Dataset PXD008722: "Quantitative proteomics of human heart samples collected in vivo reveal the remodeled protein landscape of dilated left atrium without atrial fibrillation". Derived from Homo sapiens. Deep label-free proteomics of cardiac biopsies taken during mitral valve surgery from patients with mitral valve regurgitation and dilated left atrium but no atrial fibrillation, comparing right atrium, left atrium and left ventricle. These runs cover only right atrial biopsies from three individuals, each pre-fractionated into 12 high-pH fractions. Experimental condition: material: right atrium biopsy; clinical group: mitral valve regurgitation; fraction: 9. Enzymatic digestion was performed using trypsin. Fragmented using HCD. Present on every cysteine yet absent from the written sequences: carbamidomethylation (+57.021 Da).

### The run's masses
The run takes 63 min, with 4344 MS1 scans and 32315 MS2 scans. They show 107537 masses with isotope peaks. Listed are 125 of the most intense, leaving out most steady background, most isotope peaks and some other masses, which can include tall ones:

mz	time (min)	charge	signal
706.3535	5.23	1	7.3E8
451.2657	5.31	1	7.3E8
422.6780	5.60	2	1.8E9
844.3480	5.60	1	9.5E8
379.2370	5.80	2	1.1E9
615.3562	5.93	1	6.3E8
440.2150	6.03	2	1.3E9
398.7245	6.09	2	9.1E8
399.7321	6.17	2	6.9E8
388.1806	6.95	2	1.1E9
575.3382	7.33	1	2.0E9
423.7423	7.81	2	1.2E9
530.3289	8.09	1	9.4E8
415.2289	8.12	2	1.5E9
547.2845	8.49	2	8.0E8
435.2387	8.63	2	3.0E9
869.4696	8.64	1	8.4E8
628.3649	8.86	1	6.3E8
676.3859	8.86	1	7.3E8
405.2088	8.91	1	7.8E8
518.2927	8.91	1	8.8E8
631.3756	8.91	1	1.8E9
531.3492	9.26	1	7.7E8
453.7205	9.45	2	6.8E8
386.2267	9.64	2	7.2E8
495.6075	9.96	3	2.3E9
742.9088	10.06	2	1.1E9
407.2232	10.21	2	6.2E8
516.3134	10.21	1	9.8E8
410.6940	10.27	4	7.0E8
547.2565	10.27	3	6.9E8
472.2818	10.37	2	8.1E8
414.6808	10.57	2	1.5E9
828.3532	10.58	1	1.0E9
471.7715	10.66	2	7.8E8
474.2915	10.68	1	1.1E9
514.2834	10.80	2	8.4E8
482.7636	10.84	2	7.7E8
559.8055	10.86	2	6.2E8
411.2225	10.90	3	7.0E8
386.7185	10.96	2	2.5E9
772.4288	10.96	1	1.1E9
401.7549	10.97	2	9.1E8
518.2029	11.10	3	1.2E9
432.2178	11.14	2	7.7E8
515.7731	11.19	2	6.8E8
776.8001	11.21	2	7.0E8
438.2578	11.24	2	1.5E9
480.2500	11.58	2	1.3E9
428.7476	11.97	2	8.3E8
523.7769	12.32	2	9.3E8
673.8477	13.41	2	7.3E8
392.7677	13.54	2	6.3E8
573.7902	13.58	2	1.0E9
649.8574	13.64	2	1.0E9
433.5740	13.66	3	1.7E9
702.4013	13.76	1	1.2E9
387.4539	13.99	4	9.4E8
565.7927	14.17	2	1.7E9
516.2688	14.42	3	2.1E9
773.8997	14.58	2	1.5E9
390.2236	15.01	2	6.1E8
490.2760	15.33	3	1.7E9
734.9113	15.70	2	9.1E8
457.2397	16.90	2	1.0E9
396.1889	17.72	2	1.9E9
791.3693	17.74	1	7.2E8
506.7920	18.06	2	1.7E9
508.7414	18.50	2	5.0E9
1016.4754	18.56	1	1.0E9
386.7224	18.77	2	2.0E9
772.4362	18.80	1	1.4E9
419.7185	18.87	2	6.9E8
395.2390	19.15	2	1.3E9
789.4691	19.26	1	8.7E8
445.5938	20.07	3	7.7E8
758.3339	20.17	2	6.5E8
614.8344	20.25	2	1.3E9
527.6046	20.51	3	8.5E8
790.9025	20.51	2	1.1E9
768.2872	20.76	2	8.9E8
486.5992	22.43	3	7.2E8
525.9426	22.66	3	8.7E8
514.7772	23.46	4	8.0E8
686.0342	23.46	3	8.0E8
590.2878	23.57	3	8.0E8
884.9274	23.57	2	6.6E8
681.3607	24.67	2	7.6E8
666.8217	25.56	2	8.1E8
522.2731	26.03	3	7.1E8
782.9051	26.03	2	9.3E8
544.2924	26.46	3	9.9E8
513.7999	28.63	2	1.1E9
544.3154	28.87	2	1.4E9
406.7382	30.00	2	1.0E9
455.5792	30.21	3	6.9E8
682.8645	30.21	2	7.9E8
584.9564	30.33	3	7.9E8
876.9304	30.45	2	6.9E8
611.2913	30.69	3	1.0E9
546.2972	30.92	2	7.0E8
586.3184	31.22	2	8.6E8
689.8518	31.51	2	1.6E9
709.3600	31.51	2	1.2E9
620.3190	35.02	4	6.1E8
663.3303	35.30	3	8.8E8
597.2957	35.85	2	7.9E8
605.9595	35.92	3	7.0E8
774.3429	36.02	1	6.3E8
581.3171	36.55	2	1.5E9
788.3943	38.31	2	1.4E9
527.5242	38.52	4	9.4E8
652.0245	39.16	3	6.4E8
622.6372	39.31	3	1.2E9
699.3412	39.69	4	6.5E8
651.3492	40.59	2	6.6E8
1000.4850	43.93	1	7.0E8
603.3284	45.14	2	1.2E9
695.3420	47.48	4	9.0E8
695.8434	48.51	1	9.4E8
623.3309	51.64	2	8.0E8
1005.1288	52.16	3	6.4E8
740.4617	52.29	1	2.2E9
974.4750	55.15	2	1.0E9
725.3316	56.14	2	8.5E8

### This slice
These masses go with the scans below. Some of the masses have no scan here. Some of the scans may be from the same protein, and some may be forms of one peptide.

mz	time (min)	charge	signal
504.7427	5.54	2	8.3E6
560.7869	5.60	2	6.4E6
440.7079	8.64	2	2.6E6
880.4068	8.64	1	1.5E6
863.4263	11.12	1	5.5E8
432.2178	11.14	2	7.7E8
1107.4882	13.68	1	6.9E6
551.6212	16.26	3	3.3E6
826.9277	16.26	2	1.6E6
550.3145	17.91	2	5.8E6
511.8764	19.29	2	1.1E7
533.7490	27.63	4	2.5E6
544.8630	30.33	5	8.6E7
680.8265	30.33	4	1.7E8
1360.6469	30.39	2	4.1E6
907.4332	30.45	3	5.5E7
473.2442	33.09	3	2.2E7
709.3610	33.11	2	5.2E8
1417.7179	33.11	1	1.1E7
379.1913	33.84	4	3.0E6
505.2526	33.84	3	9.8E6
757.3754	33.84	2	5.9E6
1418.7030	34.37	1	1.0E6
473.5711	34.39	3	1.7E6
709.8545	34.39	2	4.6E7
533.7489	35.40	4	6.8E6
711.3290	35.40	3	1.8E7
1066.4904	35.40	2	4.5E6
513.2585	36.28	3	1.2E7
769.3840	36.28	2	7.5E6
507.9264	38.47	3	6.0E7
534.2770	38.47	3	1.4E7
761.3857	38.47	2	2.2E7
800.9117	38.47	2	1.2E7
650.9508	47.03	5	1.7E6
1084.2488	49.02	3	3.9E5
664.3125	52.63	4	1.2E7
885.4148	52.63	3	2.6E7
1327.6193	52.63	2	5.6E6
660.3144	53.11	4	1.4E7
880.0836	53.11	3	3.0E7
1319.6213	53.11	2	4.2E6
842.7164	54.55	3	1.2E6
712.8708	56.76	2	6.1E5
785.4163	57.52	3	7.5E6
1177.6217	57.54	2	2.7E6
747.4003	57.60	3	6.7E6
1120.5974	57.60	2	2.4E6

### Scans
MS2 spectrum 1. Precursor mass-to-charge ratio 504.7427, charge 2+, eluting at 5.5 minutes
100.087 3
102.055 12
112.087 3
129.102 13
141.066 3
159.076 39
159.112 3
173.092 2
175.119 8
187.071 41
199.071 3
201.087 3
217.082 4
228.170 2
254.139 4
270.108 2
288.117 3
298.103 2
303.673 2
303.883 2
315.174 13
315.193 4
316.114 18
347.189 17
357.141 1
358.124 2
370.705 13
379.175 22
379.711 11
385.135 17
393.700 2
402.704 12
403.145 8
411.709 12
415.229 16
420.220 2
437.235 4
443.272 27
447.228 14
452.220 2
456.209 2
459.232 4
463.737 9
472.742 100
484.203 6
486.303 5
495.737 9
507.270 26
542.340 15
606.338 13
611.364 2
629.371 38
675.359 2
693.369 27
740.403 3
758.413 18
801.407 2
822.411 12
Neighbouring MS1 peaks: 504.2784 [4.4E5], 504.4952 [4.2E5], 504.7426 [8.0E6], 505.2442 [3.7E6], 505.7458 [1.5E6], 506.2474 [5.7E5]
Identified fragments:
mz,ion
102.06,imm. E
112.09,imm. R-NH3
159.08,a2
173.09,internal AE-CO
175.12,y1
187.07,b2
199.07,internal ES-H2O
201.09,internal AE
217.08,internal ES
228.17,internal VK
254.14,y4 2+
288.12,a3
298.10,b3-H2O
303.67,y5 2+
316.11,b3
347.19,y6 2+
379.18,y3
379.71,y7-CH4SO 2+
385.14,b4-H2O
402.70,y7-H2O 2+
403.15,b4
411.71,y7 2+
415.23,y8-CH4SO 2+
443.27,y4-CH4SO
447.23,y8 2+
472.74,precursor-CH4SO 2+
484.20,b5-H2O
495.74,precursor-H2O 2+
507.27,y4
542.34,y5-CH4SO
606.34,y5
629.37,y6-CH4SO
675.36,y6-H2O
693.37,y6
758.41,y7-CH4SO
822.41,y7
Proposed sequence: N(deam)AESVKGM(ox)R (prob. 99%)

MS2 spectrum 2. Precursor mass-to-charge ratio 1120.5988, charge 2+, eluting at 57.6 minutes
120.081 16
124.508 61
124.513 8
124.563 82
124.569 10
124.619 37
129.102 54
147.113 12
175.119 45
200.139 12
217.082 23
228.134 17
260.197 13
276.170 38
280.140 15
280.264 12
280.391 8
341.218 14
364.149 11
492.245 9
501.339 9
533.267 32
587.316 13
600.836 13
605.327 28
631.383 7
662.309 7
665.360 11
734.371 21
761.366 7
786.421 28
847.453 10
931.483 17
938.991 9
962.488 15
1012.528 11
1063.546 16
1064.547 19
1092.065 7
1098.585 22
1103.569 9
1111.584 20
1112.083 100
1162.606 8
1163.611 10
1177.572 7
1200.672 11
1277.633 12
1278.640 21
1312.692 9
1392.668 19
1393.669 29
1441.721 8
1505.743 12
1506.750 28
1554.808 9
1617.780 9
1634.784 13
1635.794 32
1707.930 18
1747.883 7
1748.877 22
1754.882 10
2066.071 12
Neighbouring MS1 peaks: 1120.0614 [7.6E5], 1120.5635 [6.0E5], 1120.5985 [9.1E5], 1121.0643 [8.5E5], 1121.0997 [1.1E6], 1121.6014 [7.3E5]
Identified fragments:
mz,ion
175.12,y1
200.14,a2
228.13,b2
341.22,b3
533.27,y4
600.84,y10 2+
662.31,y5
665.36,y11 2+
786.42,y13 2+
931.48,y8
1111.58,precursor-H2O 2+
1112.08,precursor-NH3 2+
1200.67,y10
1312.69,y11-NH3
1441.72,y12-NH3
1554.81,y13-NH3
1707.93,b15
1754.88,y15-NH3
2066.07,b18
Proposed sequence: NLLQAELEELRAVVEQTER (prob. 99%)

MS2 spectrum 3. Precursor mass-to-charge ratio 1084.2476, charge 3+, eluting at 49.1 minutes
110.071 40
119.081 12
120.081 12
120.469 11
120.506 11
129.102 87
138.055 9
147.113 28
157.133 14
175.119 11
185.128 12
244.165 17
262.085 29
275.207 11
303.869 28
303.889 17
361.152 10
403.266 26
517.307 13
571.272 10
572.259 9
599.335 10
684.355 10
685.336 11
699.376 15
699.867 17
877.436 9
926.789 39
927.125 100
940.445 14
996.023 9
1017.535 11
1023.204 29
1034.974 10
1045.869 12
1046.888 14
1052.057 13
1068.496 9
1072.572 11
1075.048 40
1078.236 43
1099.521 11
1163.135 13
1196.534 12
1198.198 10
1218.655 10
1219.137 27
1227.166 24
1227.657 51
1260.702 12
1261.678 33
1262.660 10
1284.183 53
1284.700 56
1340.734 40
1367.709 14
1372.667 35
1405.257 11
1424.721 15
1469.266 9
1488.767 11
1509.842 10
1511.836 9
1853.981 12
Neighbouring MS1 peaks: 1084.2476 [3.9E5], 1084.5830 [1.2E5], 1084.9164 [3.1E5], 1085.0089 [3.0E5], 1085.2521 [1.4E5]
Identified fragments:
mz,ion
110.07,imm. H
129.10,y1-H2O
147.11,y1
157.13,a2
185.13,b2
275.21,y2
403.27,y3
517.31,y4
571.27,b5
684.36,b6
699.38,y12 2+
996.02,b17 2+
1078.24,precursor-H2O 3+
1163.14,y20 2+
1218.66,y21-H2O 2+
1219.14,y21-NH3 2+
1227.66,y21 2+
1260.70,y11
1284.18,y22 2+
1340.73,y23 2+
1367.71,b24 2+
1405.26,y24 2+
1424.72,b25 2+
1469.27,y25 2+
1488.77,b26 2+
1853.98,b16
Proposed sequence: LAEQELIETSERVQ(deam)LLHSQNTSLINQKK (prob. 50%); LAEQELIETSERVQLLHSQ(deam)NTSLINQKK (prob. 15%); LAEQELIETSERVQLLHSQN(deam)TSLINQKK (prob. 10%)
Too few site-determining ions to place the modification firmly.

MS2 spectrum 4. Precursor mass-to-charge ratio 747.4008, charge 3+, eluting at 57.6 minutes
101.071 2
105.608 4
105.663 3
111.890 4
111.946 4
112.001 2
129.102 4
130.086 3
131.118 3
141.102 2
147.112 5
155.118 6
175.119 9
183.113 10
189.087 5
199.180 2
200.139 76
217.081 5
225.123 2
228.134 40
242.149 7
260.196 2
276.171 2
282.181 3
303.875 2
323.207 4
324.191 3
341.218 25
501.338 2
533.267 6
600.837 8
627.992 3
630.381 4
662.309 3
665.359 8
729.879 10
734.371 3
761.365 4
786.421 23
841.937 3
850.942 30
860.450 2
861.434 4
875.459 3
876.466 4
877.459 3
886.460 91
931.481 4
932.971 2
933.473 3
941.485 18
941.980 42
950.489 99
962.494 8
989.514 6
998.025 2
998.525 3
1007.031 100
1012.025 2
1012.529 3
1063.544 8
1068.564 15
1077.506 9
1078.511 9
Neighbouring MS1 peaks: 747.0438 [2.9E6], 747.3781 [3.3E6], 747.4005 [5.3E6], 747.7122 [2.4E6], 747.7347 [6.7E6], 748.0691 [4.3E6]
The same neutral mass as scan 2, at another charge and at about the same time. Recurring here: that scan's b3, y1, y4, y5, y8, y10 2+, y11 2+ and y13 2+.
Identified fragments:
mz,ion
101.07,imm. Q
175.12,y1
200.14,a2
228.13,b2
242.15,internal LQ
323.21,b3-H2O
324.19,b3-NH3
341.22,b3
533.27,y4
600.84,y10 2+
662.31,y5
665.36,y11 2+
729.88,y12 2+
786.42,y13 2+
841.94,y14-H2O 2+
850.94,y14 2+
860.45,y7
877.46,y15-H2O 2+
886.46,y15 2+
931.48,y8
941.49,y16-H2O 2+
941.98,y16-NH3 2+
950.49,y16 2+
998.03,y17-H2O 2+
998.53,y17-NH3 2+
1007.03,y17 2+
Proposed sequence: NLLQAELEELRAVVEQTER (prob. 99%)

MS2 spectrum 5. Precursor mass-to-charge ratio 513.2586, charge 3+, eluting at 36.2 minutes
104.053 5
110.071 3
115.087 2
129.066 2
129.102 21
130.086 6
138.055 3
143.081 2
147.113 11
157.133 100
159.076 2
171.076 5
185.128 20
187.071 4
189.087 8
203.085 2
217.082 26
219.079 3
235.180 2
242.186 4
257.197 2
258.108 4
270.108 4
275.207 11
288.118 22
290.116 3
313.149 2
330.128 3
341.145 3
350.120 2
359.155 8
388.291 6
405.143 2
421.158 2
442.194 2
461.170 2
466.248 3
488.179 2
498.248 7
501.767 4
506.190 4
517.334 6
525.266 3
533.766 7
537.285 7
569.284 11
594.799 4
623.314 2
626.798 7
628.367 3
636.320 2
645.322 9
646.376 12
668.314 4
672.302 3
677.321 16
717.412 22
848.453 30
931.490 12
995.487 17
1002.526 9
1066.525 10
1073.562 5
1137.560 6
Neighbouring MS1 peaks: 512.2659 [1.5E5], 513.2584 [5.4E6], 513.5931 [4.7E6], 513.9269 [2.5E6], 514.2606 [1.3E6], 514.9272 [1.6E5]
Identified fragments:
mz,ion
104.05,imm. M
115.09,internal AA-CO
129.10,y1-H2O
130.09,y1-NH3
143.08,internal AA
147.11,y1
157.13,a2
159.08,internal DA-CO
185.13,b2
187.07,internal DA
189.09,internal TD-CO
203.09,internal MA
217.08,internal TD
219.08,internal AM(ox)
242.19,internal LK
257.20,y2-H2O
258.11,internal DAA
270.11,internal TDA-H2O
275.21,y2
288.12,internal TDA
290.12,internal AAM(ox)
330.13,internal AEE
350.12,internal AM(ox)M
359.16,internal TDAA
388.29,y3
405.14,internal DAAM(ox)
421.16,internal AAM(ox)M
461.17,internal MAEE
466.25,y8-CH4SO 2+
498.25,y8 2+
501.77,y9-CH4SO 2+
517.33,y4
525.27,b6-H2O
533.77,y9 2+
537.29,y10-CH4SO 2+
569.28,y10 2+
594.80,y11-CH4SO 2+
626.80,y11 2+
628.37,y5-H2O
645.32,y12-CH4SO 2+
646.38,y5
668.31,y12-H2O 2+
672.30,b7-H2O
677.32,y12 2+
717.41,y6
848.45,y7
931.49,y8-CH4SO
995.49,y8
1002.53,y9-CH4SO
1066.53,y9
1073.56,y10-CH4SO
1137.56,y10
Proposed sequence: AITDAAM(ox)MAEELKK (prob. 98%)

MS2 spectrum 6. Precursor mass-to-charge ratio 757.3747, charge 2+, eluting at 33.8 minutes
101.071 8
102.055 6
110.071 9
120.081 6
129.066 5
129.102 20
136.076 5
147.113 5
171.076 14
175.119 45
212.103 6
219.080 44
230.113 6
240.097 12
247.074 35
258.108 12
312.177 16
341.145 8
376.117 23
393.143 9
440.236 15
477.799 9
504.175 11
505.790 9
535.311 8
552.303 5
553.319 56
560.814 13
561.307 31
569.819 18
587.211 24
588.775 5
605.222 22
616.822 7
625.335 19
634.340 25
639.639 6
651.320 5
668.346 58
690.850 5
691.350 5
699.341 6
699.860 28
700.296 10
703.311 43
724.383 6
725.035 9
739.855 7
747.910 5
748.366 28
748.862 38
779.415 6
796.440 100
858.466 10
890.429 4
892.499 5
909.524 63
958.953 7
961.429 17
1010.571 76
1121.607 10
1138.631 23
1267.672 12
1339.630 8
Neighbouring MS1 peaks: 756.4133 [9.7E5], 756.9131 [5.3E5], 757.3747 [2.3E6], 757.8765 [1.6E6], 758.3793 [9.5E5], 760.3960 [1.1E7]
Identified fragments:
mz,ion
101.07,imm. Q
102.06,imm. E
110.07,imm. H
175.12,y1
212.10,internal QT-H2O
219.08,a2
230.11,internal QT
240.10,internal EQ-H2O
247.07,b2
258.11,internal EQ
312.18,y2
376.12,b3
440.24,y3
504.18,b4
505.79,y8 2+
535.31,y4-H2O
553.32,y4
560.81,y9-H2O 2+
561.31,y9-NH3 2+
569.82,y9 2+
587.21,b5-H2O
605.22,b5
625.34,y10-H2O 2+
634.34,y10 2+
651.32,y5-NH3
668.35,y5
690.85,y11-H2O 2+
691.35,y11-NH3 2+
699.86,y11 2+
700.30,b6-H2O
748.37,precursor-H2O 2+
748.86,precursor-NH3 2+
779.42,y6-NH3
796.44,y6
892.50,y7-NH3
909.52,y7
961.43,b8
1010.57,y8
1121.61,y9-NH3
1138.63,y9
1267.67,y10
1339.63,b11
Proposed sequence: N(deam)MEQTIKDLQHR (prob. 99%)

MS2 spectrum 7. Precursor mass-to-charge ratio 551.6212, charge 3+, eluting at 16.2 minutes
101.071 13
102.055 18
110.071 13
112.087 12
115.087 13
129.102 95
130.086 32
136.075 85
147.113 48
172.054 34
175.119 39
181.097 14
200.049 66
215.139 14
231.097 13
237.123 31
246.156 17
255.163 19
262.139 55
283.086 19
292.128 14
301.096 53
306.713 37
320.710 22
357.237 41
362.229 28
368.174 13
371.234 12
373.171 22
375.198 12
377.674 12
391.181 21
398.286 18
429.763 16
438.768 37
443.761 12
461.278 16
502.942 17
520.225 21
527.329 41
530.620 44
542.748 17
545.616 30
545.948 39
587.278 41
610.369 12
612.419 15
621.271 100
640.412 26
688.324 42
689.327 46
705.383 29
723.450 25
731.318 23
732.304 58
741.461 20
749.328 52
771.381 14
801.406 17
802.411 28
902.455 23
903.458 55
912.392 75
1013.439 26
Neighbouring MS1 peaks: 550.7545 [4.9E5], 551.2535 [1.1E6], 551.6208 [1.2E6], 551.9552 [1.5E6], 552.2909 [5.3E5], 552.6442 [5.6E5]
Identified fragments:
mz,ion
101.07,imm. Q
102.06,imm. E
112.09,imm. R-NH3
129.10,y1-H2O
130.09,y1-NH3
136.08,imm. Y
147.11,y1
215.14,internal LT
231.10,internal TE
255.16,b4-H2O 2+
262.14,y2
292.13,internal YQ
320.71,b5 2+
362.23,b6-H2O 2+
371.23,b6 2+
373.17,y3-H2O
391.18,y3
398.29,b3
443.76,b7-H2O 2+
520.23,y4
527.33,b4
545.62,precursor-H2O 3+
545.95,precursor-NH3 3+
612.42,a5
621.27,y5
640.41,b5
723.45,b6-H2O
731.32,y6-H2O
732.30,y6-NH3
741.46,b6
749.33,y6
912.39,y7
1013.44,y8
Proposed sequence: RIKELTYQTEEDK (prob. 99%)

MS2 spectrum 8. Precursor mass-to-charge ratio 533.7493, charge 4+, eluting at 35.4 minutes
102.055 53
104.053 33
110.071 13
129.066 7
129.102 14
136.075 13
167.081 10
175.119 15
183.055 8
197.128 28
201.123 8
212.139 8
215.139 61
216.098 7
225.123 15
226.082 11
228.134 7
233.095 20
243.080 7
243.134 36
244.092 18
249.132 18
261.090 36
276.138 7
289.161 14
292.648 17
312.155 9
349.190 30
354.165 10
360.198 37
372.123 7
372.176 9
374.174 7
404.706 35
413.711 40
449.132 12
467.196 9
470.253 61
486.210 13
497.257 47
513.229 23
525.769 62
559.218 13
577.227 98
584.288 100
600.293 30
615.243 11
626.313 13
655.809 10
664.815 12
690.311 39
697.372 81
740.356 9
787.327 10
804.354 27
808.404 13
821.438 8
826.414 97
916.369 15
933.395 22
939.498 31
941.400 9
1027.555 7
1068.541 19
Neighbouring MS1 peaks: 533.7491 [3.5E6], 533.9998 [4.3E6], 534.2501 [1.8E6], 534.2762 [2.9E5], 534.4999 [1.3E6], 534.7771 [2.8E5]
Identified fragments:
mz,ion
102.06,imm. E
104.05,imm. M
110.07,imm. H
175.12,y1
201.12,internal LS
212.14,b2-CH4SO
215.14,internal EI-CO
216.10,internal NE-CO
225.12,internal EI-H2O
226.08,internal NE-H2O
228.13,internal LN
233.10,internal EM-CO
243.08,internal EM-H2O
243.13,internal EI
244.09,internal NE
249.13,y4 2+
261.09,internal EM
276.14,b2
289.16,y2
292.65,y5 2+
349.19,y6 2+
354.17,internal EIQ(deam)-H2O
360.20,y3
372.18,internal EIQ(deam)
374.17,internal MEI
404.71,y7-H2O 2+
413.71,y7 2+
449.13,internal M(ox)EGD
470.25,y8 2+
497.26,y4
513.23,b5-CH4SO
525.77,y9-H2O 2+
559.22,b5-H2O
577.23,b5
584.29,y5
600.29,y10 2+
626.31,b6-CH4SO
655.81,y11-H2O 2+
664.82,y11 2+
690.31,b6
697.37,y6
740.36,b7-CH4SO
787.33,b7-NH3
804.35,b7
808.40,y7-H2O
826.41,y7
916.37,b8-NH3
933.40,b8
939.50,y8
1068.54,y9
Proposed sequence: KM(ox)EGDLNEMEIQ(deam)LSHANR (prob. 99%)

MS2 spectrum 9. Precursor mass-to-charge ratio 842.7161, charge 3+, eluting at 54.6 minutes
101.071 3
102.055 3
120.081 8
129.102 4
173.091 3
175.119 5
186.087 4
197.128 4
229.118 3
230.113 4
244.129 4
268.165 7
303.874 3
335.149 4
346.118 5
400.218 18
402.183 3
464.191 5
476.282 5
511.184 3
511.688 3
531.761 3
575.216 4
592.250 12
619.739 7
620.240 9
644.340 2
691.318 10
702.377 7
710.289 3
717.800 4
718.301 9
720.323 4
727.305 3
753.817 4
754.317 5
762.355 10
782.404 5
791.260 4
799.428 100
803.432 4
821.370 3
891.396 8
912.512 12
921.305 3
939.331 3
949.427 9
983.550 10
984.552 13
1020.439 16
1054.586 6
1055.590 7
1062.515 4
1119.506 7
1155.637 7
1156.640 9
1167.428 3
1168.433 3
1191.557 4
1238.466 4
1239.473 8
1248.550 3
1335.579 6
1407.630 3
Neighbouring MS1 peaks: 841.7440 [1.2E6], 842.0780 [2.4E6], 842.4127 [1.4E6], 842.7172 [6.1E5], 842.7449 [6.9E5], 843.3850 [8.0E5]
Identified fragments:
mz,ion
101.07,imm. Q
102.06,imm. E
175.12,y1
335.15,y2
402.18,b7-H2O 2+
464.19,y3
531.76,b9 2+
592.25,y4
691.32,y5
720.32,b6
762.36,y6
821.37,b7
891.40,y7
949.43,b8
1020.44,y8
1062.52,b9
1119.51,y9
1191.56,b10
1248.55,y10
1335.58,y11
1407.63,b12
Proposed sequence: KM(ox)ESDLTQLQ(deam)SEVEEAVQECR (prob. 99%)

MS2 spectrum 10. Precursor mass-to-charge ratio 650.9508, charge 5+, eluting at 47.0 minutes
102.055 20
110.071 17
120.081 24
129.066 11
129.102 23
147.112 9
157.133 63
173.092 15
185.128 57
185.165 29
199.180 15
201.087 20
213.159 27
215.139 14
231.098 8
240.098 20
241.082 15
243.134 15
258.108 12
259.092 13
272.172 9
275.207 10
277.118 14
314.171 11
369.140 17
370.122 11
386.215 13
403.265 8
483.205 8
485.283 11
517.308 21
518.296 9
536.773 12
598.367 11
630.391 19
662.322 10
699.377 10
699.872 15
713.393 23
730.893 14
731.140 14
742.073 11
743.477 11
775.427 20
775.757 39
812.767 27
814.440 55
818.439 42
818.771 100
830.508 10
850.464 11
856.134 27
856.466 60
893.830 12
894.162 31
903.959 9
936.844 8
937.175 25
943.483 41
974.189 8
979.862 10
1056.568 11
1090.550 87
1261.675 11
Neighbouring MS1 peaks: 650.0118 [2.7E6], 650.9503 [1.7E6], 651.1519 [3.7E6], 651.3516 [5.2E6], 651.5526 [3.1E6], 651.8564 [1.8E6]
Identified fragments:
mz,ion
102.06,imm. E
110.07,imm. H
129.10,y1-H2O
147.11,y1
157.13,a2
185.13,b2
275.21,y2
314.17,b3
403.27,y3
517.31,y4
630.39,y5
699.87,y12 2+
742.07,y19 3+
743.48,y6
775.76,y20 3+
818.77,y21 3+
830.51,y7
856.47,y22 3+
894.16,y23 3+
937.18,y24 3+
979.86,y25 3+
1261.68,y11
Proposed sequence: LAEQELIETSERVQLLHSQN(deam)TSLINQKK (prob. 45%); LAEQELIETSERVQLLHSQ(deam)NTSLINQKK (prob. 45%)
Too few site-determining ions to place the modification firmly.

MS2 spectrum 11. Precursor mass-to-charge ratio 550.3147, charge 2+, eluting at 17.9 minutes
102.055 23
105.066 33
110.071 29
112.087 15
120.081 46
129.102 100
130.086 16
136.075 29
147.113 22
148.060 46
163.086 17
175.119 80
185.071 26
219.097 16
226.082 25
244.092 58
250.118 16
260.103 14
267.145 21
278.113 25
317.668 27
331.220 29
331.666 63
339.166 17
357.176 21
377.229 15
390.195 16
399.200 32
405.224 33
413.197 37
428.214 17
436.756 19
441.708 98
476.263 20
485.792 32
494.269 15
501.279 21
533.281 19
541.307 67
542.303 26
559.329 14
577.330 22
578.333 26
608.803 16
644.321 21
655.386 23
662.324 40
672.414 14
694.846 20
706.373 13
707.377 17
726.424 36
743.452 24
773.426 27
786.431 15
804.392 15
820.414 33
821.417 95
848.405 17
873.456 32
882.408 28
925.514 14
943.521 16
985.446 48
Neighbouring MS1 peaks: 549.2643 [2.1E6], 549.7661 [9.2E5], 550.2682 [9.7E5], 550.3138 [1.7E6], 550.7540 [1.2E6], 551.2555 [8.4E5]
Identified fragments:
mz,ion
102.06,a1
112.09,imm. R-NH3
175.12,y1
226.08,b2-H2O
244.09,b2
331.22,y2
339.17,b3-H2O
357.18,b3
428.21,b4
485.79,y8 2+
542.30,y4-NH3
559.33,y4
655.39,y5-NH3
672.41,y5
726.42,y6-NH3
743.45,y6
925.51,b8
Proposed sequence: ENIAIVERR (prob. 99%)

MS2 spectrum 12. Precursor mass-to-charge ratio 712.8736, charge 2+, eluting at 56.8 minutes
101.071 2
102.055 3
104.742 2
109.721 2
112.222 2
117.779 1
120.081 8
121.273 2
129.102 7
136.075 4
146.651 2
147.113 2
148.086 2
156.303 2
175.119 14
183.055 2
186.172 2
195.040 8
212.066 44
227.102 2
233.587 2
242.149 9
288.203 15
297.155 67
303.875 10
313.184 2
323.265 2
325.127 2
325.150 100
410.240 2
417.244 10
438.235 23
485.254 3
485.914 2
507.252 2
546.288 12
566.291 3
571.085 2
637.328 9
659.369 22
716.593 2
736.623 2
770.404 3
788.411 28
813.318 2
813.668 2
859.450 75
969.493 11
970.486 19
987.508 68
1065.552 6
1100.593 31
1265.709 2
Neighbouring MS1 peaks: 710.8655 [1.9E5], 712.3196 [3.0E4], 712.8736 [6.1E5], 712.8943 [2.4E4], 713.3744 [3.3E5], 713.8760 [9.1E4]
Identified fragments:
mz,ion
101.07,imm. Q
102.06,imm. E
175.12,y1
195.04,b2-NH3
212.07,b2
242.15,internal LQ
288.20,y2
297.16,a3
313.18,internal LQA
325.15,b3
410.24,a4
417.24,y3
438.24,b4
485.25,y8-H2O 2+
546.29,y4
566.29,b5
637.33,b6
659.37,y5
770.40,y6-H2O
788.41,y6
859.45,y7
969.49,y8-H2O
970.49,y8-NH3
987.51,y8
1100.59,y9
Proposed sequence: N(-nh3)NLLQAELEELR (prob. 35%); NN(-nh3)LLQAELEELR (prob. 35%)
Too few site-determining ions to place the modification firmly.

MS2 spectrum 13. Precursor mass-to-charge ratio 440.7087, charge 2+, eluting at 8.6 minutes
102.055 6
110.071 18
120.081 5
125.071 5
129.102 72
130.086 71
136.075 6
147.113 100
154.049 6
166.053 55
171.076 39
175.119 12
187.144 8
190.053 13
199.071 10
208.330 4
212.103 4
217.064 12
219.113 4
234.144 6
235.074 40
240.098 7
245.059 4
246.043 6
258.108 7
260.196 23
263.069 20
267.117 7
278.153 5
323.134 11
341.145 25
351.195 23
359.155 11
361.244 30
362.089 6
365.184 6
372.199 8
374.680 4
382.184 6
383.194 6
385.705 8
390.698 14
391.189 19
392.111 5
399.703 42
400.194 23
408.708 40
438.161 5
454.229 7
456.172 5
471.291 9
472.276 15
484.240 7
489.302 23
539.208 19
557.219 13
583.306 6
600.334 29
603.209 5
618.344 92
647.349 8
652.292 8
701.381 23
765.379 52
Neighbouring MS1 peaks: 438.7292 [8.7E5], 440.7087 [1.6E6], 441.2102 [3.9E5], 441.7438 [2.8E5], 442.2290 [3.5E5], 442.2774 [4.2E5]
Identified fragments:
mz,ion
102.06,imm. E
129.10,y1-H2O
130.09,y1-NH3
147.11,y1
199.07,b2-CH4SO
235.07,a2
240.10,internal EQ-H2O
245.06,b2-H2O
246.04,b2-NH3
258.11,internal EQ
260.20,y2
263.07,b2
341.15,internal EQT-H2O
351.20,y6-CH4SO 2+
359.16,internal EQT
361.24,y3
374.68,y6-NH3 2+
383.19,y6 2+
392.11,b3
408.71,precursor-CH4SO 2+
456.17,b4-CH4SO
471.29,y4-H2O
472.28,y4-NH3
489.30,y4
557.22,b5-CH4SO
600.33,y5-H2O
603.21,b5-H2O
618.34,y5
701.38,y6-CH4SO
765.38,y6
Proposed sequence: N(deam)M(ox)EQTIK (prob. 99%)

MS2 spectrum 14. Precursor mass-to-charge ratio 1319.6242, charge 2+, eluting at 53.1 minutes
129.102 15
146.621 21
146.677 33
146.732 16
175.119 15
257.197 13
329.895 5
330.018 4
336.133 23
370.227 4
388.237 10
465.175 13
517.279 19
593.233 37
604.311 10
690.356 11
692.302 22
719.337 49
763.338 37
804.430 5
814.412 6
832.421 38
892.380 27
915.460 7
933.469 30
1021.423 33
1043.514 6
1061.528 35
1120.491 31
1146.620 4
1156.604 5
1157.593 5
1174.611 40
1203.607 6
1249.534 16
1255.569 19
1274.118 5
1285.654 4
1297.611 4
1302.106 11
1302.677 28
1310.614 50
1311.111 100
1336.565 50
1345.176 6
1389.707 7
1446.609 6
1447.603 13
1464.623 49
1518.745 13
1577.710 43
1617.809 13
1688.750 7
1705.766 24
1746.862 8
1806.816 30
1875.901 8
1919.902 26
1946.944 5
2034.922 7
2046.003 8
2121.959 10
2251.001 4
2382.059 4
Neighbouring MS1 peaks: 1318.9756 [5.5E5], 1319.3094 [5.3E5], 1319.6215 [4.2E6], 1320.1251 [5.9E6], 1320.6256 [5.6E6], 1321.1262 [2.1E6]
Against scan 9, the neutral mass is about 112.11 Da heavier. Recurring here: that scan's y1. Moved by the same mass: scan 9's b6 to 832.42 (b7 here), b7 to 933.47 (b8 here), b8 to 1061.53 (b9 here), b9 to 1174.61 (b10 here).
Identified fragments:
mz,ion
175.12,y1
257.20,b2
370.23,b3-H2O
388.24,b3
517.28,b4
593.23,y4
604.31,b5
692.30,y5
719.34,b6
763.34,y6
804.43,a7
814.41,b7-H2O
832.42,b7
892.38,y7
915.46,b8-H2O
933.47,b8
1021.42,y8
1043.51,b9-H2O
1061.53,b9
1120.49,y9
1146.62,a10
1156.60,b10-H2O
1157.59,b10-NH3
1174.61,b10
1249.53,y10
1255.57,y21 2+
1285.65,b11-NH3
1302.68,b11
1310.61,precursor-H2O 2+
1311.11,precursor-NH3 2+
1336.57,y11
1389.71,b12
1446.61,y12-H2O
1447.60,y12-NH3
1464.62,y12
1518.75,b13
1577.71,y13
1617.81,b14
1688.75,y14-NH3
1705.77,y14
1746.86,b15
1806.82,y15
1875.90,b16
1919.90,y16
1946.94,b17
2034.92,y17
2046.00,b18
2121.96,y18
2251.00,y19
2382.06,y20
Proposed sequence: KKMESDLTQLQSEVEEAVQ(deam)ECR (prob. 90%)

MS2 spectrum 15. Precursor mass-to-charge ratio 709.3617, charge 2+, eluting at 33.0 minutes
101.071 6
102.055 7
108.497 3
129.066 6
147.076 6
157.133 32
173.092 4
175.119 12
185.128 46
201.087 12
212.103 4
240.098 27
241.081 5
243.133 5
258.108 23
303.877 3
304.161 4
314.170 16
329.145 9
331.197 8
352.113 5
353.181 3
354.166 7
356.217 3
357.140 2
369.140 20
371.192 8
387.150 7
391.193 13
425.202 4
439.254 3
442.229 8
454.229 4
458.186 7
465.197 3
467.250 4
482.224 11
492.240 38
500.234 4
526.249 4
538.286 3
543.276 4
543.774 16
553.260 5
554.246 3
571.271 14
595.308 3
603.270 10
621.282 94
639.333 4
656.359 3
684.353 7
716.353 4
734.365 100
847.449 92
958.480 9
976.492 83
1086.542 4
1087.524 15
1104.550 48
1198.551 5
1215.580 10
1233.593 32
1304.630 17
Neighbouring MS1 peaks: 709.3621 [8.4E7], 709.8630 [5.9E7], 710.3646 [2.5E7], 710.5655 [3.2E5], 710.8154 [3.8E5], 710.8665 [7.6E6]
Identified fragments:
mz,ion
101.07,imm. Q
102.06,imm. E
157.13,a2
173.09,internal AE-CO
175.12,y1
185.13,b2
201.09,internal AE
240.10,internal EQ-H2O
243.13,internal EL
258.11,internal EQ
304.16,y2
314.17,b3
329.15,internal AEQ
353.18,internal QEL-H2O
356.22,internal ELI
369.14,internal EQE-H2O
371.19,internal QEL
387.15,internal EQE
391.19,y3
425.20,b4-NH3
442.23,b4
458.19,internal AEQE
492.24,y4
500.23,internal EQEL
543.28,a5
543.77,y9-H2O 2+
553.26,b5-H2O
554.25,b5-NH3
571.27,b5
603.27,y5-H2O
621.28,y5
656.36,a6
684.35,b6
716.35,y6-H2O
734.37,y6
847.45,y7
958.48,y8-H2O
976.49,y8
1086.54,y9-H2O
1087.52,y9-NH3
1104.55,y9
1215.58,y10-H2O
1233.59,y10
1304.63,y11
Proposed sequence: LAEQELIETSER (prob. 99%)

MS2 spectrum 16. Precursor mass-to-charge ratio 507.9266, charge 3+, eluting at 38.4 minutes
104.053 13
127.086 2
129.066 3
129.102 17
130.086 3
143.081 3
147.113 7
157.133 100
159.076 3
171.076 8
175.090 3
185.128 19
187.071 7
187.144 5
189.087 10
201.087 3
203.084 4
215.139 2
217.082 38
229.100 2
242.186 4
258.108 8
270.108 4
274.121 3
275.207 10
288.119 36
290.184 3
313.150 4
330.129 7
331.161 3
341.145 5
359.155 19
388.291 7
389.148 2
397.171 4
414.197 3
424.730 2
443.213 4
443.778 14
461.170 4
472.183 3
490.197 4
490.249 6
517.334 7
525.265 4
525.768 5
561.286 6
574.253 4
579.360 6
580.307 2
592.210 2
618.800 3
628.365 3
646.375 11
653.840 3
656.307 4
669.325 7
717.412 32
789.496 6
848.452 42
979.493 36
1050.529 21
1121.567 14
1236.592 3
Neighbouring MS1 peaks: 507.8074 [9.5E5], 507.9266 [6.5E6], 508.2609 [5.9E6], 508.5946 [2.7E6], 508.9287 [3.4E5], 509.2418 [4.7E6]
Compared with scan 5, the neutral mass is about 16.00 Da lighter. Shared peaks include scan 5's b2, y1, y2, y3, y4, y5, y6 and y7. Moved by the same mass, divided by the ion's charge: that scan's y8 to 979.49, y8 2+ to 490.25, y9 to 1050.53, y9 2+ to 525.77, y10 to 1121.57.
Identified fragments:
mz,ion
104.05,imm. M
129.10,y1-H2O
130.09,y1-NH3
143.08,internal AA
147.11,y1
157.13,a2
159.08,internal DA-CO
175.09,internal AM-CO
185.13,b2
187.07,internal DA
187.14,internal IT-CO
189.09,internal TD-CO
201.09,internal AE
203.08,internal AM
215.14,internal IT
217.08,internal TD
242.19,internal LK
258.11,internal DAA
270.11,internal TDA-H2O
274.12,internal AAM
275.21,y2
288.12,internal TDA
330.13,internal AEE
359.16,internal TDAA
388.29,y3
389.15,internal DAAM
424.73,y7 2+
443.21,internal AEEL
461.17,internal MAEE
490.25,y8 2+
517.33,y4
525.27,b6-H2O
525.77,y9 2+
561.29,y10 2+
618.80,y11 2+
628.37,y5-H2O
646.38,y5
656.31,b7-H2O
669.33,y12 2+
717.41,y6
848.45,y7
979.49,y8
1050.53,y9
1121.57,y10
1236.59,y11
Proposed sequence: AITDAAMMAEELKK (prob. 99%)

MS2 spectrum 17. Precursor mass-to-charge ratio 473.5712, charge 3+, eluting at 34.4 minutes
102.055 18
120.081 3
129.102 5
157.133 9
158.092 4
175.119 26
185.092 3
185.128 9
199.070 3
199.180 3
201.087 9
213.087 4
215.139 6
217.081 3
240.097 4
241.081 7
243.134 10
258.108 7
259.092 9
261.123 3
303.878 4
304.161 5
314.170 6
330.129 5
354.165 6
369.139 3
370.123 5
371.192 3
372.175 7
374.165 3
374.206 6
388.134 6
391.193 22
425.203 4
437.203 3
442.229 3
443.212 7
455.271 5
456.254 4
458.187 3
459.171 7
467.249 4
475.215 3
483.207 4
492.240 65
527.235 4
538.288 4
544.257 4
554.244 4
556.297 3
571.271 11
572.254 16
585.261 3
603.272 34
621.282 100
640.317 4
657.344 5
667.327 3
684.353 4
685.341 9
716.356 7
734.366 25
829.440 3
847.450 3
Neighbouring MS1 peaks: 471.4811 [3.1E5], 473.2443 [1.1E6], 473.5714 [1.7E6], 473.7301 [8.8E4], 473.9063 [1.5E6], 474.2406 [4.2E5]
Relative to scan 15, the neutral mass is about 0.98 Da heavier. Shared peaks include that scan's b3, y1, y2, y3, y4, y5, y6 and y7. Moved by the same mass: scan 15's b4 to 443.21, b5 to 572.25, b6 to 685.34.
Identified fragments:
mz,ion
102.06,imm. E
157.13,a2
158.09,y1-NH3
175.12,y1
185.13,b2
199.07,internal SE-H2O
201.09,internal AE
215.14,internal EL-CO
217.08,internal SE
241.08,internal EQ(deam)-H2O
243.13,internal EL
259.09,internal EQ(deam)
304.16,y2
314.17,b3
330.13,internal AEQ(deam)
354.17,internal Q(deam)EL-H2O
370.12,internal EQ(deam)E-H2O
372.18,internal Q(deam)EL
374.17,y3-NH3
388.13,internal EQ(deam)E
391.19,y3
425.20,b4-H2O
443.21,b4
459.17,internal AEQ(deam)E
475.22,y4-NH3
492.24,y4
544.26,a5
554.24,b5-H2O
572.25,b5
603.27,y5-H2O
621.28,y5
657.34,a6
667.33,b6-H2O
685.34,b6
716.36,y6-H2O
734.37,y6
829.44,y7-H2O
847.45,y7
Proposed sequence: LAEQ(deam)ELIETSER (prob. 98%)

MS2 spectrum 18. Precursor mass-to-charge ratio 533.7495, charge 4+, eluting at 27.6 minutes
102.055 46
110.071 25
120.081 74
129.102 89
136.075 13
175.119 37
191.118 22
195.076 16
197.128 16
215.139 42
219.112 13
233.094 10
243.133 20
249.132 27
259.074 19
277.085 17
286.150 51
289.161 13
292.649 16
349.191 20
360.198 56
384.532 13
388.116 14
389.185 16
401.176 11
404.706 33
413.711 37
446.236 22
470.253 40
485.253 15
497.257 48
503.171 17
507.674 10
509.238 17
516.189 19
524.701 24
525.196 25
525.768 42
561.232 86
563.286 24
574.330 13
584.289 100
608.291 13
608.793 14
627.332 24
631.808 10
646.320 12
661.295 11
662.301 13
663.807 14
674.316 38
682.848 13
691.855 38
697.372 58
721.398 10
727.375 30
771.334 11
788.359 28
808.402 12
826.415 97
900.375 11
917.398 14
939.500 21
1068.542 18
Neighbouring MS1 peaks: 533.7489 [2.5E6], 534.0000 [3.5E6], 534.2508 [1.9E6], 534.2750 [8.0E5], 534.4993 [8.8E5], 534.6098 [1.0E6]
The same precursor as scan 8, but 8 min earlier. A modification may sit on another residue here, which would move the fragments between the two sites. Shared peaks include that scan's y5 2+, y6, y6 2+, y7, y7 2+, y8, y8 2+ and y9.
Identified fragments:
mz,ion
102.06,imm. E
110.07,imm. H
175.12,y1
215.14,internal EI-CO
243.13,internal EI
249.13,y4 2+
259.07,internal EM(ox)-H2O
277.09,internal EM(ox)
289.16,y2
292.65,y5 2+
349.19,y6 2+
360.20,y3
389.19,b3
404.71,y7-H2O 2+
413.71,y7 2+
470.25,y8 2+
497.26,y4
525.77,y9-H2O 2+
561.23,b5
584.29,y5
608.29,y10 2+
608.79,y10 2+ M+1
646.32,a6
663.81,y11-H2O 2+
674.32,b6
697.37,y6
771.33,b7-NH3
788.36,b7
808.40,y7-H2O
826.42,y7
900.38,b8-NH3
917.40,b8
939.50,y8
1068.54,y9
Proposed sequence: KMEGDLNEM(ox)EIQ(deam)LSHANR (prob. 99%)

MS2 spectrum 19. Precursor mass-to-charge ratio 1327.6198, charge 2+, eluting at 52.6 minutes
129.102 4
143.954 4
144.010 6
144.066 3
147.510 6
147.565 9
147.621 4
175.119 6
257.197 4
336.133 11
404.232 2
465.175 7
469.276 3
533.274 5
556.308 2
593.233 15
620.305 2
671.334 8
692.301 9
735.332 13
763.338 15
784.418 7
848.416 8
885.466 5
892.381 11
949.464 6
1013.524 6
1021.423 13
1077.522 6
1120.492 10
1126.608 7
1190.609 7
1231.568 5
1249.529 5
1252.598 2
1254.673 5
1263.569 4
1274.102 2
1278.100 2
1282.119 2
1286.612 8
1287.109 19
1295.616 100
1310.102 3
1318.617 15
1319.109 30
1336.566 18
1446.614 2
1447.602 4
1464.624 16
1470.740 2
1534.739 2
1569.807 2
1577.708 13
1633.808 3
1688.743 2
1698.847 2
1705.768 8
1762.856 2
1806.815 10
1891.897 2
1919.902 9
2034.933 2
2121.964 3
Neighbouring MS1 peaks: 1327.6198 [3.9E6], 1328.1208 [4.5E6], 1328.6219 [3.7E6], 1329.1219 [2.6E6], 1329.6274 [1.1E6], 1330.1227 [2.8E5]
Compared with scan 14, the neutral mass is about 15.99 Da heavier. Recurring here: that scan's y11, y12, y13, y14, y15, y16, y17 and y18. Shifted by that mass: scan 14's b3 to 404.23, b4 to 533.27, b5 to 620.31, b6 to 735.33, b7 to 848.42.
Identified fragments:
mz,ion
175.12,y1
257.20,b2
404.23,b3
469.28,b4-CH4SO
533.27,b4
556.31,b5-CH4SO
593.23,y4
620.31,b5
671.33,b6-CH4SO
692.30,y5
735.33,b6
763.34,y6
784.42,b7-CH4SO
848.42,b7
885.47,b8-CH4SO
892.38,y7
949.46,b8
1013.52,b9-CH4SO
1021.42,y8
1077.52,b9
1120.49,y9
1126.61,b10-CH4SO
1190.61,b10
1231.57,y21-CH4SO 2+
1249.53,y10
1254.67,b11-CH4SO
1263.57,y21 2+
1295.62,precursor-CH4SO 2+
1318.62,precursor-H2O 2+
1319.11,precursor-NH3 2+
1336.57,y11
1446.61,y12-H2O
1447.60,y12-NH3
1464.62,y12
1470.74,b13-CH4SO
1534.74,b13
1569.81,b14-CH4SO
1577.71,y13
1633.81,b14
1688.74,y14-NH3
1698.85,b15-CH4SO
1705.77,y14
1762.86,b15
1806.82,y15
1891.90,b16
1919.90,y16
2034.93,y17
2121.96,y18
Proposed sequence: KKM(ox)ESDLTQLQSEVEEAVQ(deam)ECR (prob. 90%)

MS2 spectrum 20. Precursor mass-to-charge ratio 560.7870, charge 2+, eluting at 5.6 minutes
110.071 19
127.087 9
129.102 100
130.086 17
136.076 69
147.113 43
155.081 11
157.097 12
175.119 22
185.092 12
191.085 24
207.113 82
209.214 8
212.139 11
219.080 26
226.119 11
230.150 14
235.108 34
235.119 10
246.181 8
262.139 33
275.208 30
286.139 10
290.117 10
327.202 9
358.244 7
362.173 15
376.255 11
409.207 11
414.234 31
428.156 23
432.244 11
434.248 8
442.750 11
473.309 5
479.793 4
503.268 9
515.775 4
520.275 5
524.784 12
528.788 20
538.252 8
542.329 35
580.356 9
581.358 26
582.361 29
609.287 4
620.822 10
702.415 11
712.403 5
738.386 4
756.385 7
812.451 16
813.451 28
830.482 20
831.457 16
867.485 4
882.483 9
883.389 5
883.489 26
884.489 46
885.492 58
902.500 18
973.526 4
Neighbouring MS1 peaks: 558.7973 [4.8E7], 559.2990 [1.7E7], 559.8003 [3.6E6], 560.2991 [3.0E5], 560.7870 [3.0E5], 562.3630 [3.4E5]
Identified fragments:
mz,ion
129.10,y1-H2O
130.09,y1-NH3
147.11,y1
155.08,b2-CH4SO
191.09,a2
219.08,b2
226.12,b3-CH4SO
246.18,y2
290.12,b3
442.75,y8-H2O 2+
528.79,precursor-CH4SO 2+
702.42,y6
813.45,y7-H2O
831.46,y7
884.49,y8-H2O
902.50,y8
973.53,y9
Proposed sequence: M(ox)AAEAQ(deam)KQVK (prob. 50%); M(ox)AAEAQKQ(deam)VK (prob. 45%)
Too few site-determining ions to place the modification firmly.

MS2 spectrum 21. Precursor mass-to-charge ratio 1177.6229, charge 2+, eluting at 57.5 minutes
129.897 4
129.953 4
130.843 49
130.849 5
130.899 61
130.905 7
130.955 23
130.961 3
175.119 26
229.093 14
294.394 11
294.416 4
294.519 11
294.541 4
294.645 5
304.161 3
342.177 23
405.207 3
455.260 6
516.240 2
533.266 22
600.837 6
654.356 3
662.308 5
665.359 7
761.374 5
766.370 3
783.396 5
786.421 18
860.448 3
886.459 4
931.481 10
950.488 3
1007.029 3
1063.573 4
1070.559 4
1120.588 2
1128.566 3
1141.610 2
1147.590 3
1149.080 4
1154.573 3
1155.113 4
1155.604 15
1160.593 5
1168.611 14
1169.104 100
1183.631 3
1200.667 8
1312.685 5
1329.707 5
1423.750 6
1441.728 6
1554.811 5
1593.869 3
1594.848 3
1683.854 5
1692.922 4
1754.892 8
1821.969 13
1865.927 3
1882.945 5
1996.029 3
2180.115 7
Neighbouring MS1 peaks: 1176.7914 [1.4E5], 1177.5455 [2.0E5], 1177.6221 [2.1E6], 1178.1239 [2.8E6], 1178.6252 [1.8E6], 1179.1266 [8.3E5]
Against scan 2, this peptide measures about 114.05 Da heavier. Shared peaks include that scan's y1, y4, y5, y8, y10, y10 2+, y11 2+ and y13 2+. Moved by the same mass: that scan's b2 to 342.18 (b3 here), b3 to 455.26 (b4 here), b15 to 1821.97 (b16 here), b18 to 2180.12 (b19 here).
Identified fragments:
mz,ion
175.12,y1
229.09,b2
304.16,y2
342.18,b3
405.21,y3
455.26,b4
516.24,y4-NH3
533.27,y4
600.84,y10 2+
654.36,b6
662.31,y5
665.36,y11 2+
761.37,y6
766.37,b7-NH3
783.40,b7
786.42,y13 2+
860.45,y7
886.46,y15 2+
931.48,y8
950.49,y16 2+
1007.03,y17 2+
1063.57,y18 2+
1070.56,y9-NH3
1120.59,y19 2+
1154.57,b10
1168.61,precursor-H2O 2+
1169.10,precursor-NH3 2+
1183.63,y10-NH3
1200.67,y10
1312.69,y11-NH3
1329.71,y11
1423.75,b12
1441.73,y12-NH3
1554.81,y13-NH3
1593.87,b14
1683.85,y14-NH3
1692.92,b15
1754.89,y15-NH3
1821.97,b16
1882.95,y16-NH3
1996.03,y17-NH3
2180.12,b19
Proposed sequence: NNLLQAELEELRAVVEQTER (prob. 99%)

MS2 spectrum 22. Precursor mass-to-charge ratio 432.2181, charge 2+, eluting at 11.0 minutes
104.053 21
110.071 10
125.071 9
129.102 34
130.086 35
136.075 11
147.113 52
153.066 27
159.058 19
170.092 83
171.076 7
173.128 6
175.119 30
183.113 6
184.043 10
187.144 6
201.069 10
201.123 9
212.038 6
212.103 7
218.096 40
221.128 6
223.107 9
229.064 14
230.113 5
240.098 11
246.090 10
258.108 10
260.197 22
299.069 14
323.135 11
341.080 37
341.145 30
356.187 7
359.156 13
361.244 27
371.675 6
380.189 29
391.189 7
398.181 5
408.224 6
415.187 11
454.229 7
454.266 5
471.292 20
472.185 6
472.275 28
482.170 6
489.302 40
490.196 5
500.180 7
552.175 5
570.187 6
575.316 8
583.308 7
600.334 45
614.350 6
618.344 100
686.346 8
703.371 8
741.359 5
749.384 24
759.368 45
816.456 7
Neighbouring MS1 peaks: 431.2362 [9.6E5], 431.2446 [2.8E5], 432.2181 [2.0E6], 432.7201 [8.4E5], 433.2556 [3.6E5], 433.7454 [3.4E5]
Against scan 13, the neutral mass is about 16.98 Da lighter. The peaks in common include that scan's y1, y2, y3, y4 and y5. Moved by the same mass: scan 13's b2 to 246.09.
Identified fragments:
mz,ion
104.05,imm. M
129.10,y1-H2O
130.09,y1-NH3
147.11,y1
212.10,internal QT-H2O
218.10,a2
229.06,b2-NH3
230.11,internal QT
240.10,internal EQ-H2O
246.09,b2
258.11,internal EQ
260.20,y2
341.15,internal EQT-H2O
359.16,internal EQT
361.24,y3
471.29,y4-H2O
472.28,y4-NH3
489.30,y4
490.20,internal MEQT
600.33,y5-H2O
618.34,y5
749.38,y6
Proposed sequence: NMEQTIK (prob. 99%)

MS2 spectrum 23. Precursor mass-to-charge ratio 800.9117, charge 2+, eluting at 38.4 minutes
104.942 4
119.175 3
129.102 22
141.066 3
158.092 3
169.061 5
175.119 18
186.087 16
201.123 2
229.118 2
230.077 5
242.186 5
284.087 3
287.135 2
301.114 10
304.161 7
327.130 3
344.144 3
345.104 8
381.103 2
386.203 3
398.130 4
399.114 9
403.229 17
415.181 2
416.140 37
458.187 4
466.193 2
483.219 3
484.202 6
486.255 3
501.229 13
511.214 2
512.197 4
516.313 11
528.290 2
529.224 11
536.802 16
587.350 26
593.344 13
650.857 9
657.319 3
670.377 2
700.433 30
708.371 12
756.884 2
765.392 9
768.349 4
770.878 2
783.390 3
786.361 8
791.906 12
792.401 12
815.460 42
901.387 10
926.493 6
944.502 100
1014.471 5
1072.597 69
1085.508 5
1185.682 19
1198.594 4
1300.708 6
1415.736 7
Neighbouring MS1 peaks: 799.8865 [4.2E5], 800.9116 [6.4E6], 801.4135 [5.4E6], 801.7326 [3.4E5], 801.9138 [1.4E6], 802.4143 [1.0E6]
Identified fragments:
mz,ion
158.09,a2
169.06,b2-NH3
175.12,y1
186.09,b2
201.12,internal DL-CO
229.12,internal DL
230.08,internal ND
242.19,internal LK
284.09,b3-NH3
287.14,y2-NH3
301.11,b3
304.16,y2
344.14,internal DDL
345.10,internal NDD
386.20,y3-NH3
398.13,b4-H2O
399.11,b4-NH3
403.23,y3
416.14,b4
458.19,internal NDDL
486.26,internal DLKE
501.23,a5
511.21,b5-H2O
512.20,b5-NH3
516.31,y4
528.29,y9-NH3 2+
529.22,b5
536.80,y9 2+
587.35,y5
593.34,y10 2+
650.86,y11 2+
657.32,b6
700.43,y6
708.37,y12 2+
756.88,y13-NH3 2+
765.39,y13 2+
768.35,b7-H2O
786.36,b7
791.91,precursor-H2O 2+
792.40,precursor-NH3 2+
815.46,y7
901.39,b8
926.49,y8-H2O
944.50,y8
1014.47,b9
1072.60,y9
1085.51,b10
1185.68,y10
1198.59,b11
1300.71,y11
1415.74,y12
Proposed sequence: ANDDLKEN(deam)IAIVER (prob. 99%)

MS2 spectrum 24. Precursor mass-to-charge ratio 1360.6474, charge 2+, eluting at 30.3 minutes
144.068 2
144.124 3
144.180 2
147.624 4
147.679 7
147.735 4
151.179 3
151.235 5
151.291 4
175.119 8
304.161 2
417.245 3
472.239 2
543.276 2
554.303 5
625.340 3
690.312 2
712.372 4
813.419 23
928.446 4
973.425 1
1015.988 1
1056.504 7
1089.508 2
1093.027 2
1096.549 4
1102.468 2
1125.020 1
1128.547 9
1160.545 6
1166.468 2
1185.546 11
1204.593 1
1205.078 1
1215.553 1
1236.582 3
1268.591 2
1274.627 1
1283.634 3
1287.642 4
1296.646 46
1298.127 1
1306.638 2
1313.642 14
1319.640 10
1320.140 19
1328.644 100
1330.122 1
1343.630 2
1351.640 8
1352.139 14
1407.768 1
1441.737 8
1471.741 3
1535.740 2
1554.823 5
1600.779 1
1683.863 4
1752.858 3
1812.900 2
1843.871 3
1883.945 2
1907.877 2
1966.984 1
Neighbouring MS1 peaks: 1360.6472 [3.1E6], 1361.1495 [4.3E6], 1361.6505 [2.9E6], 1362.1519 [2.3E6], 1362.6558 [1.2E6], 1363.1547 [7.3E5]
Against scan 5, the neutral mass is about 1182.53 Da heavier. Moved by the same mass, divided by the ion's charge: scan 5's y8 2+ to 1089.51 (y18 2+ here), y9 2+ to 1125.02 (y19 2+ here), y10 2+ to 1160.55 (y20 2+ here), y12 2+ to 1268.59 (y22 2+ here).
Identified fragments:
mz,ion
175.12,y1
304.16,y2
417.25,y3
472.24,b5
543.28,b6
554.30,y4
625.34,y5
690.31,b7
712.37,y6
813.42,y7
928.45,y8
973.43,b10-CH4SO
1015.99,y17 2+
1056.50,y9
1089.51,y18 2+
1093.03,y19-CH4SO 2+
1102.47,b11-CH4SO
1125.02,y19 2+
1128.55,y20-CH4SO 2+
1160.55,y20 2+
1166.47,b11
1185.55,y10
1215.55,b12-CH4SO
1236.58,y22-CH4SO 2+
1268.59,y22 2+
1313.64,y11
1328.64,precursor-CH4SO 2+
1351.64,precursor-H2O 2+
1352.14,precursor-NH3 2+
1441.74,y12
1471.74,b14-CH4SO
1535.74,b14
1554.82,y13
1600.78,b15-CH4SO
1683.86,y14
1812.90,y15
1843.87,b17-CH4SO
1883.95,y16
1907.88,b17
1966.98,y17-CH4SO
Proposed sequence: AITDAAM(ox)M(ox)AEELKKEQDTSAHLER (prob. 99%)

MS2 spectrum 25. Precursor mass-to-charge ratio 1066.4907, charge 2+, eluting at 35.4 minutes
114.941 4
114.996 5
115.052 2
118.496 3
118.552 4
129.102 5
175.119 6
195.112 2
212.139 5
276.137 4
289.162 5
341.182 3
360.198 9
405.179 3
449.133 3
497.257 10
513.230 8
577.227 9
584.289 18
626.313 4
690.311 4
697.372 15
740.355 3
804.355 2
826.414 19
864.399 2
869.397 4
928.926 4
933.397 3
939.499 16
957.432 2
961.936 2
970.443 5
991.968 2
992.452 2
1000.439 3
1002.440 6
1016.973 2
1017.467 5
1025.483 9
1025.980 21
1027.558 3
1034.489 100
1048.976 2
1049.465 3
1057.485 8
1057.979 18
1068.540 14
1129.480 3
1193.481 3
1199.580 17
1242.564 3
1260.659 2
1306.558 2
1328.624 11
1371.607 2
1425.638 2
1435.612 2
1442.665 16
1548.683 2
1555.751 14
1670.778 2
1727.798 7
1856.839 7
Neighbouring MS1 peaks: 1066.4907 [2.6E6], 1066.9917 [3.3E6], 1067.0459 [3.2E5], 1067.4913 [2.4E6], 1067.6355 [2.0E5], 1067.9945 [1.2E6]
Same neutral mass as scan 8, at another charge and at about the same time. Shared peaks include that scan's y2, y3, y4, y5, y6, y7, y8 and y9.
Identified fragments:
mz,ion
175.12,y1
212.14,b2-CH4SO
276.14,b2
289.16,y2
341.18,b3-CH4SO
360.20,y3
405.18,b3
449.13,internal M(ox)EGD
497.26,y4
513.23,b5-CH4SO
577.23,b5
584.29,y5
626.31,b6-CH4SO
690.31,b6
697.37,y6
740.36,b7-CH4SO
804.36,b7
826.41,y7
864.40,y15 2+
869.40,b8-CH4SO
928.93,y16 2+
933.40,b8
939.50,y8
970.44,y17-CH4SO 2+
1000.44,b9-CH4SO
1002.44,y17 2+
1034.49,precursor-CH4SO 2+
1057.49,precursor-H2O 2+
1057.98,precursor-NH3 2+
1068.54,y9
1129.48,b10-CH4SO
1193.48,b10
1199.58,y10
1242.56,b11-CH4SO
1306.56,b11
1328.62,y11
1371.61,b12-CH4SO
1425.64,y12-NH3
1435.61,b12
1442.67,y12
1548.68,b13
1555.75,y13
1670.78,y14
1727.80,y15
1856.84,y16
Proposed sequence: KM(ox)EGDLNEMEIQ(deam)LSHANR (prob. 99%)

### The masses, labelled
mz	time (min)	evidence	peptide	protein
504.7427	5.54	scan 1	N(deam)AESVKGM(ox)R	MYH6 (or a close relative)
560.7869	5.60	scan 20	M(ox)AAEAQ(deam)KQVK (site uncertain)	MYH6 (or a close relative)
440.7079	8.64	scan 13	N(deam)M(ox)EQTIK	MYH6 (or a close relative)
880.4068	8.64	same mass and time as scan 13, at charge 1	N(deam)M(ox)EQTIK	MYH6 (or a close relative)
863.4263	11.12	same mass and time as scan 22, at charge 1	NMEQTIK	MYH6 (or a close relative)
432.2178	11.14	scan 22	NMEQTIK	MYH6 (or a close relative)
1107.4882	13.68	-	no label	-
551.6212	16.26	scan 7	RIKELTYQTEEDK	MYH6
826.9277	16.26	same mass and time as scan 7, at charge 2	RIKELTYQTEEDK	MYH6
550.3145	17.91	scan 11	ENIAIVERR	MYH6 (or a close relative)
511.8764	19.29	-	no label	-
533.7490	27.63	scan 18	KMEGDLNEM(ox)EIQ(deam)LSHANR	MYH6 (or a close relative)
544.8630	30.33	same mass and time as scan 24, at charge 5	AITDAAM(ox)M(ox)AEELKKEQDTSAHLER	MYH6 (or a close relative)
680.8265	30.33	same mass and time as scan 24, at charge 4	AITDAAM(ox)M(ox)AEELKKEQDTSAHLER	MYH6 (or a close relative)
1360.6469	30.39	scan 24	AITDAAM(ox)M(ox)AEELKKEQDTSAHLER	MYH6 (or a close relative)
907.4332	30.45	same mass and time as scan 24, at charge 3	AITDAAM(ox)M(ox)AEELKKEQDTSAHLER	MYH6 (or a close relative)
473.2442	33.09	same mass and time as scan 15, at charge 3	LAEQELIETSER	MYH6 (or a close relative)
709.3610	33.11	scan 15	LAEQELIETSER	MYH6 (or a close relative)
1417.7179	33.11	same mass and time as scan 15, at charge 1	LAEQELIETSER	MYH6 (or a close relative)
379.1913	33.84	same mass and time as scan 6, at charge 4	N(deam)MEQTIKDLQHR	MYH6 (or a close relative)
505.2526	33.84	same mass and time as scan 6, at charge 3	N(deam)MEQTIKDLQHR	MYH6 (or a close relative)
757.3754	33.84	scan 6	N(deam)MEQTIKDLQHR	MYH6 (or a close relative)
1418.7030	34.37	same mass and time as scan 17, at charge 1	LAEQ(deam)ELIETSER	MYH6 (or a close relative)
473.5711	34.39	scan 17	LAEQ(deam)ELIETSER	MYH6 (or a close relative)
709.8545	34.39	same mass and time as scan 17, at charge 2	LAEQ(deam)ELIETSER	MYH6 (or a close relative)
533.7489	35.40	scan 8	KM(ox)EGDLNEMEIQ(deam)LSHANR	MYH6 (or a close relative)
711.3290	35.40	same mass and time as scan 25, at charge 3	KM(ox)EGDLNEMEIQ(deam)LSHANR	MYH6 (or a close relative)
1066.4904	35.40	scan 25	KM(ox)EGDLNEMEIQ(deam)LSHANR	MYH6 (or a close relative)
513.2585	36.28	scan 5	AITDAAM(ox)MAEELKK	MYH6 (or a close relative)
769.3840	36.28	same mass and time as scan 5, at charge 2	AITDAAM(ox)MAEELKK	MYH6 (or a close relative)
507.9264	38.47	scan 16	AITDAAMMAEELKK	MYH6 (or a close relative)
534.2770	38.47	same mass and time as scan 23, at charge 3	ANDDLKEN(deam)IAIVER	MYH6 (or a close relative)
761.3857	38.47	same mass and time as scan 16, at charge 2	AITDAAMMAEELKK	MYH6 (or a close relative)
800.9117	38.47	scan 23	ANDDLKEN(deam)IAIVER	MYH6 (or a close relative)
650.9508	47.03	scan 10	LAEQELIETSERVQLLHSQN(deam)TSLINQKK (site uncertain)	MYH6 (or a close relative)
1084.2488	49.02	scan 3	LAEQELIETSERVQ(deam)LLHSQNTSLINQKK (uncertain)	MYH6 (or a close relative), if the peptide is right
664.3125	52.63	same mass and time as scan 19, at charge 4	KKM(ox)ESDLTQLQSEVEEAVQ(deam)ECR	MYH6
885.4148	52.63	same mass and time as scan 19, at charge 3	KKM(ox)ESDLTQLQSEVEEAVQ(deam)ECR	MYH6
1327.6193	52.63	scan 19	KKM(ox)ESDLTQLQSEVEEAVQ(deam)ECR	MYH6
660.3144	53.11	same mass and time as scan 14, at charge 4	KKMESDLTQLQSEVEEAVQ(deam)ECR	MYH6
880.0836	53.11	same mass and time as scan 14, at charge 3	KKMESDLTQLQSEVEEAVQ(deam)ECR	MYH6
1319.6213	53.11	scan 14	KKMESDLTQLQSEVEEAVQ(deam)ECR	MYH6
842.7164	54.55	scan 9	KM(ox)ESDLTQLQ(deam)SEVEEAVQECR	MYH6
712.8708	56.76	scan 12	N(-nh3)NLLQAELEELR (only a guess)	MYH6 (or a close relative), if the peptide is right
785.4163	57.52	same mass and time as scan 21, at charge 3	NNLLQAELEELRAVVEQTER	MYH6 (or a close relative)
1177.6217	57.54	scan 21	NNLLQAELEELRAVVEQTER	MYH6 (or a close relative)
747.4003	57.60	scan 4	NLLQAELEELRAVVEQTER	MYH6 (or a close relative)
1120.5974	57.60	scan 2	NLLQAELEELRAVVEQTER	MYH6 (or a close relative)

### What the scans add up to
- Scans 1, 2, 4, 5, 6, 7, 8, 9, 10, 11, 13, 14, 15, 16, 17, 18, 19, 20, 21, 22, 23, 24 and 25: 16 peptides of Myosin-6 (MYH6, P13533). These scans cover residues 1619-1646, 1665-1699, 1703-1751, 1760-1783, 1787-1798, 1835-1843 and 1848-1860 of its 1939 residues. 13 of the peptides could also come from a close relative. Scans 3 and 12 may belong here too.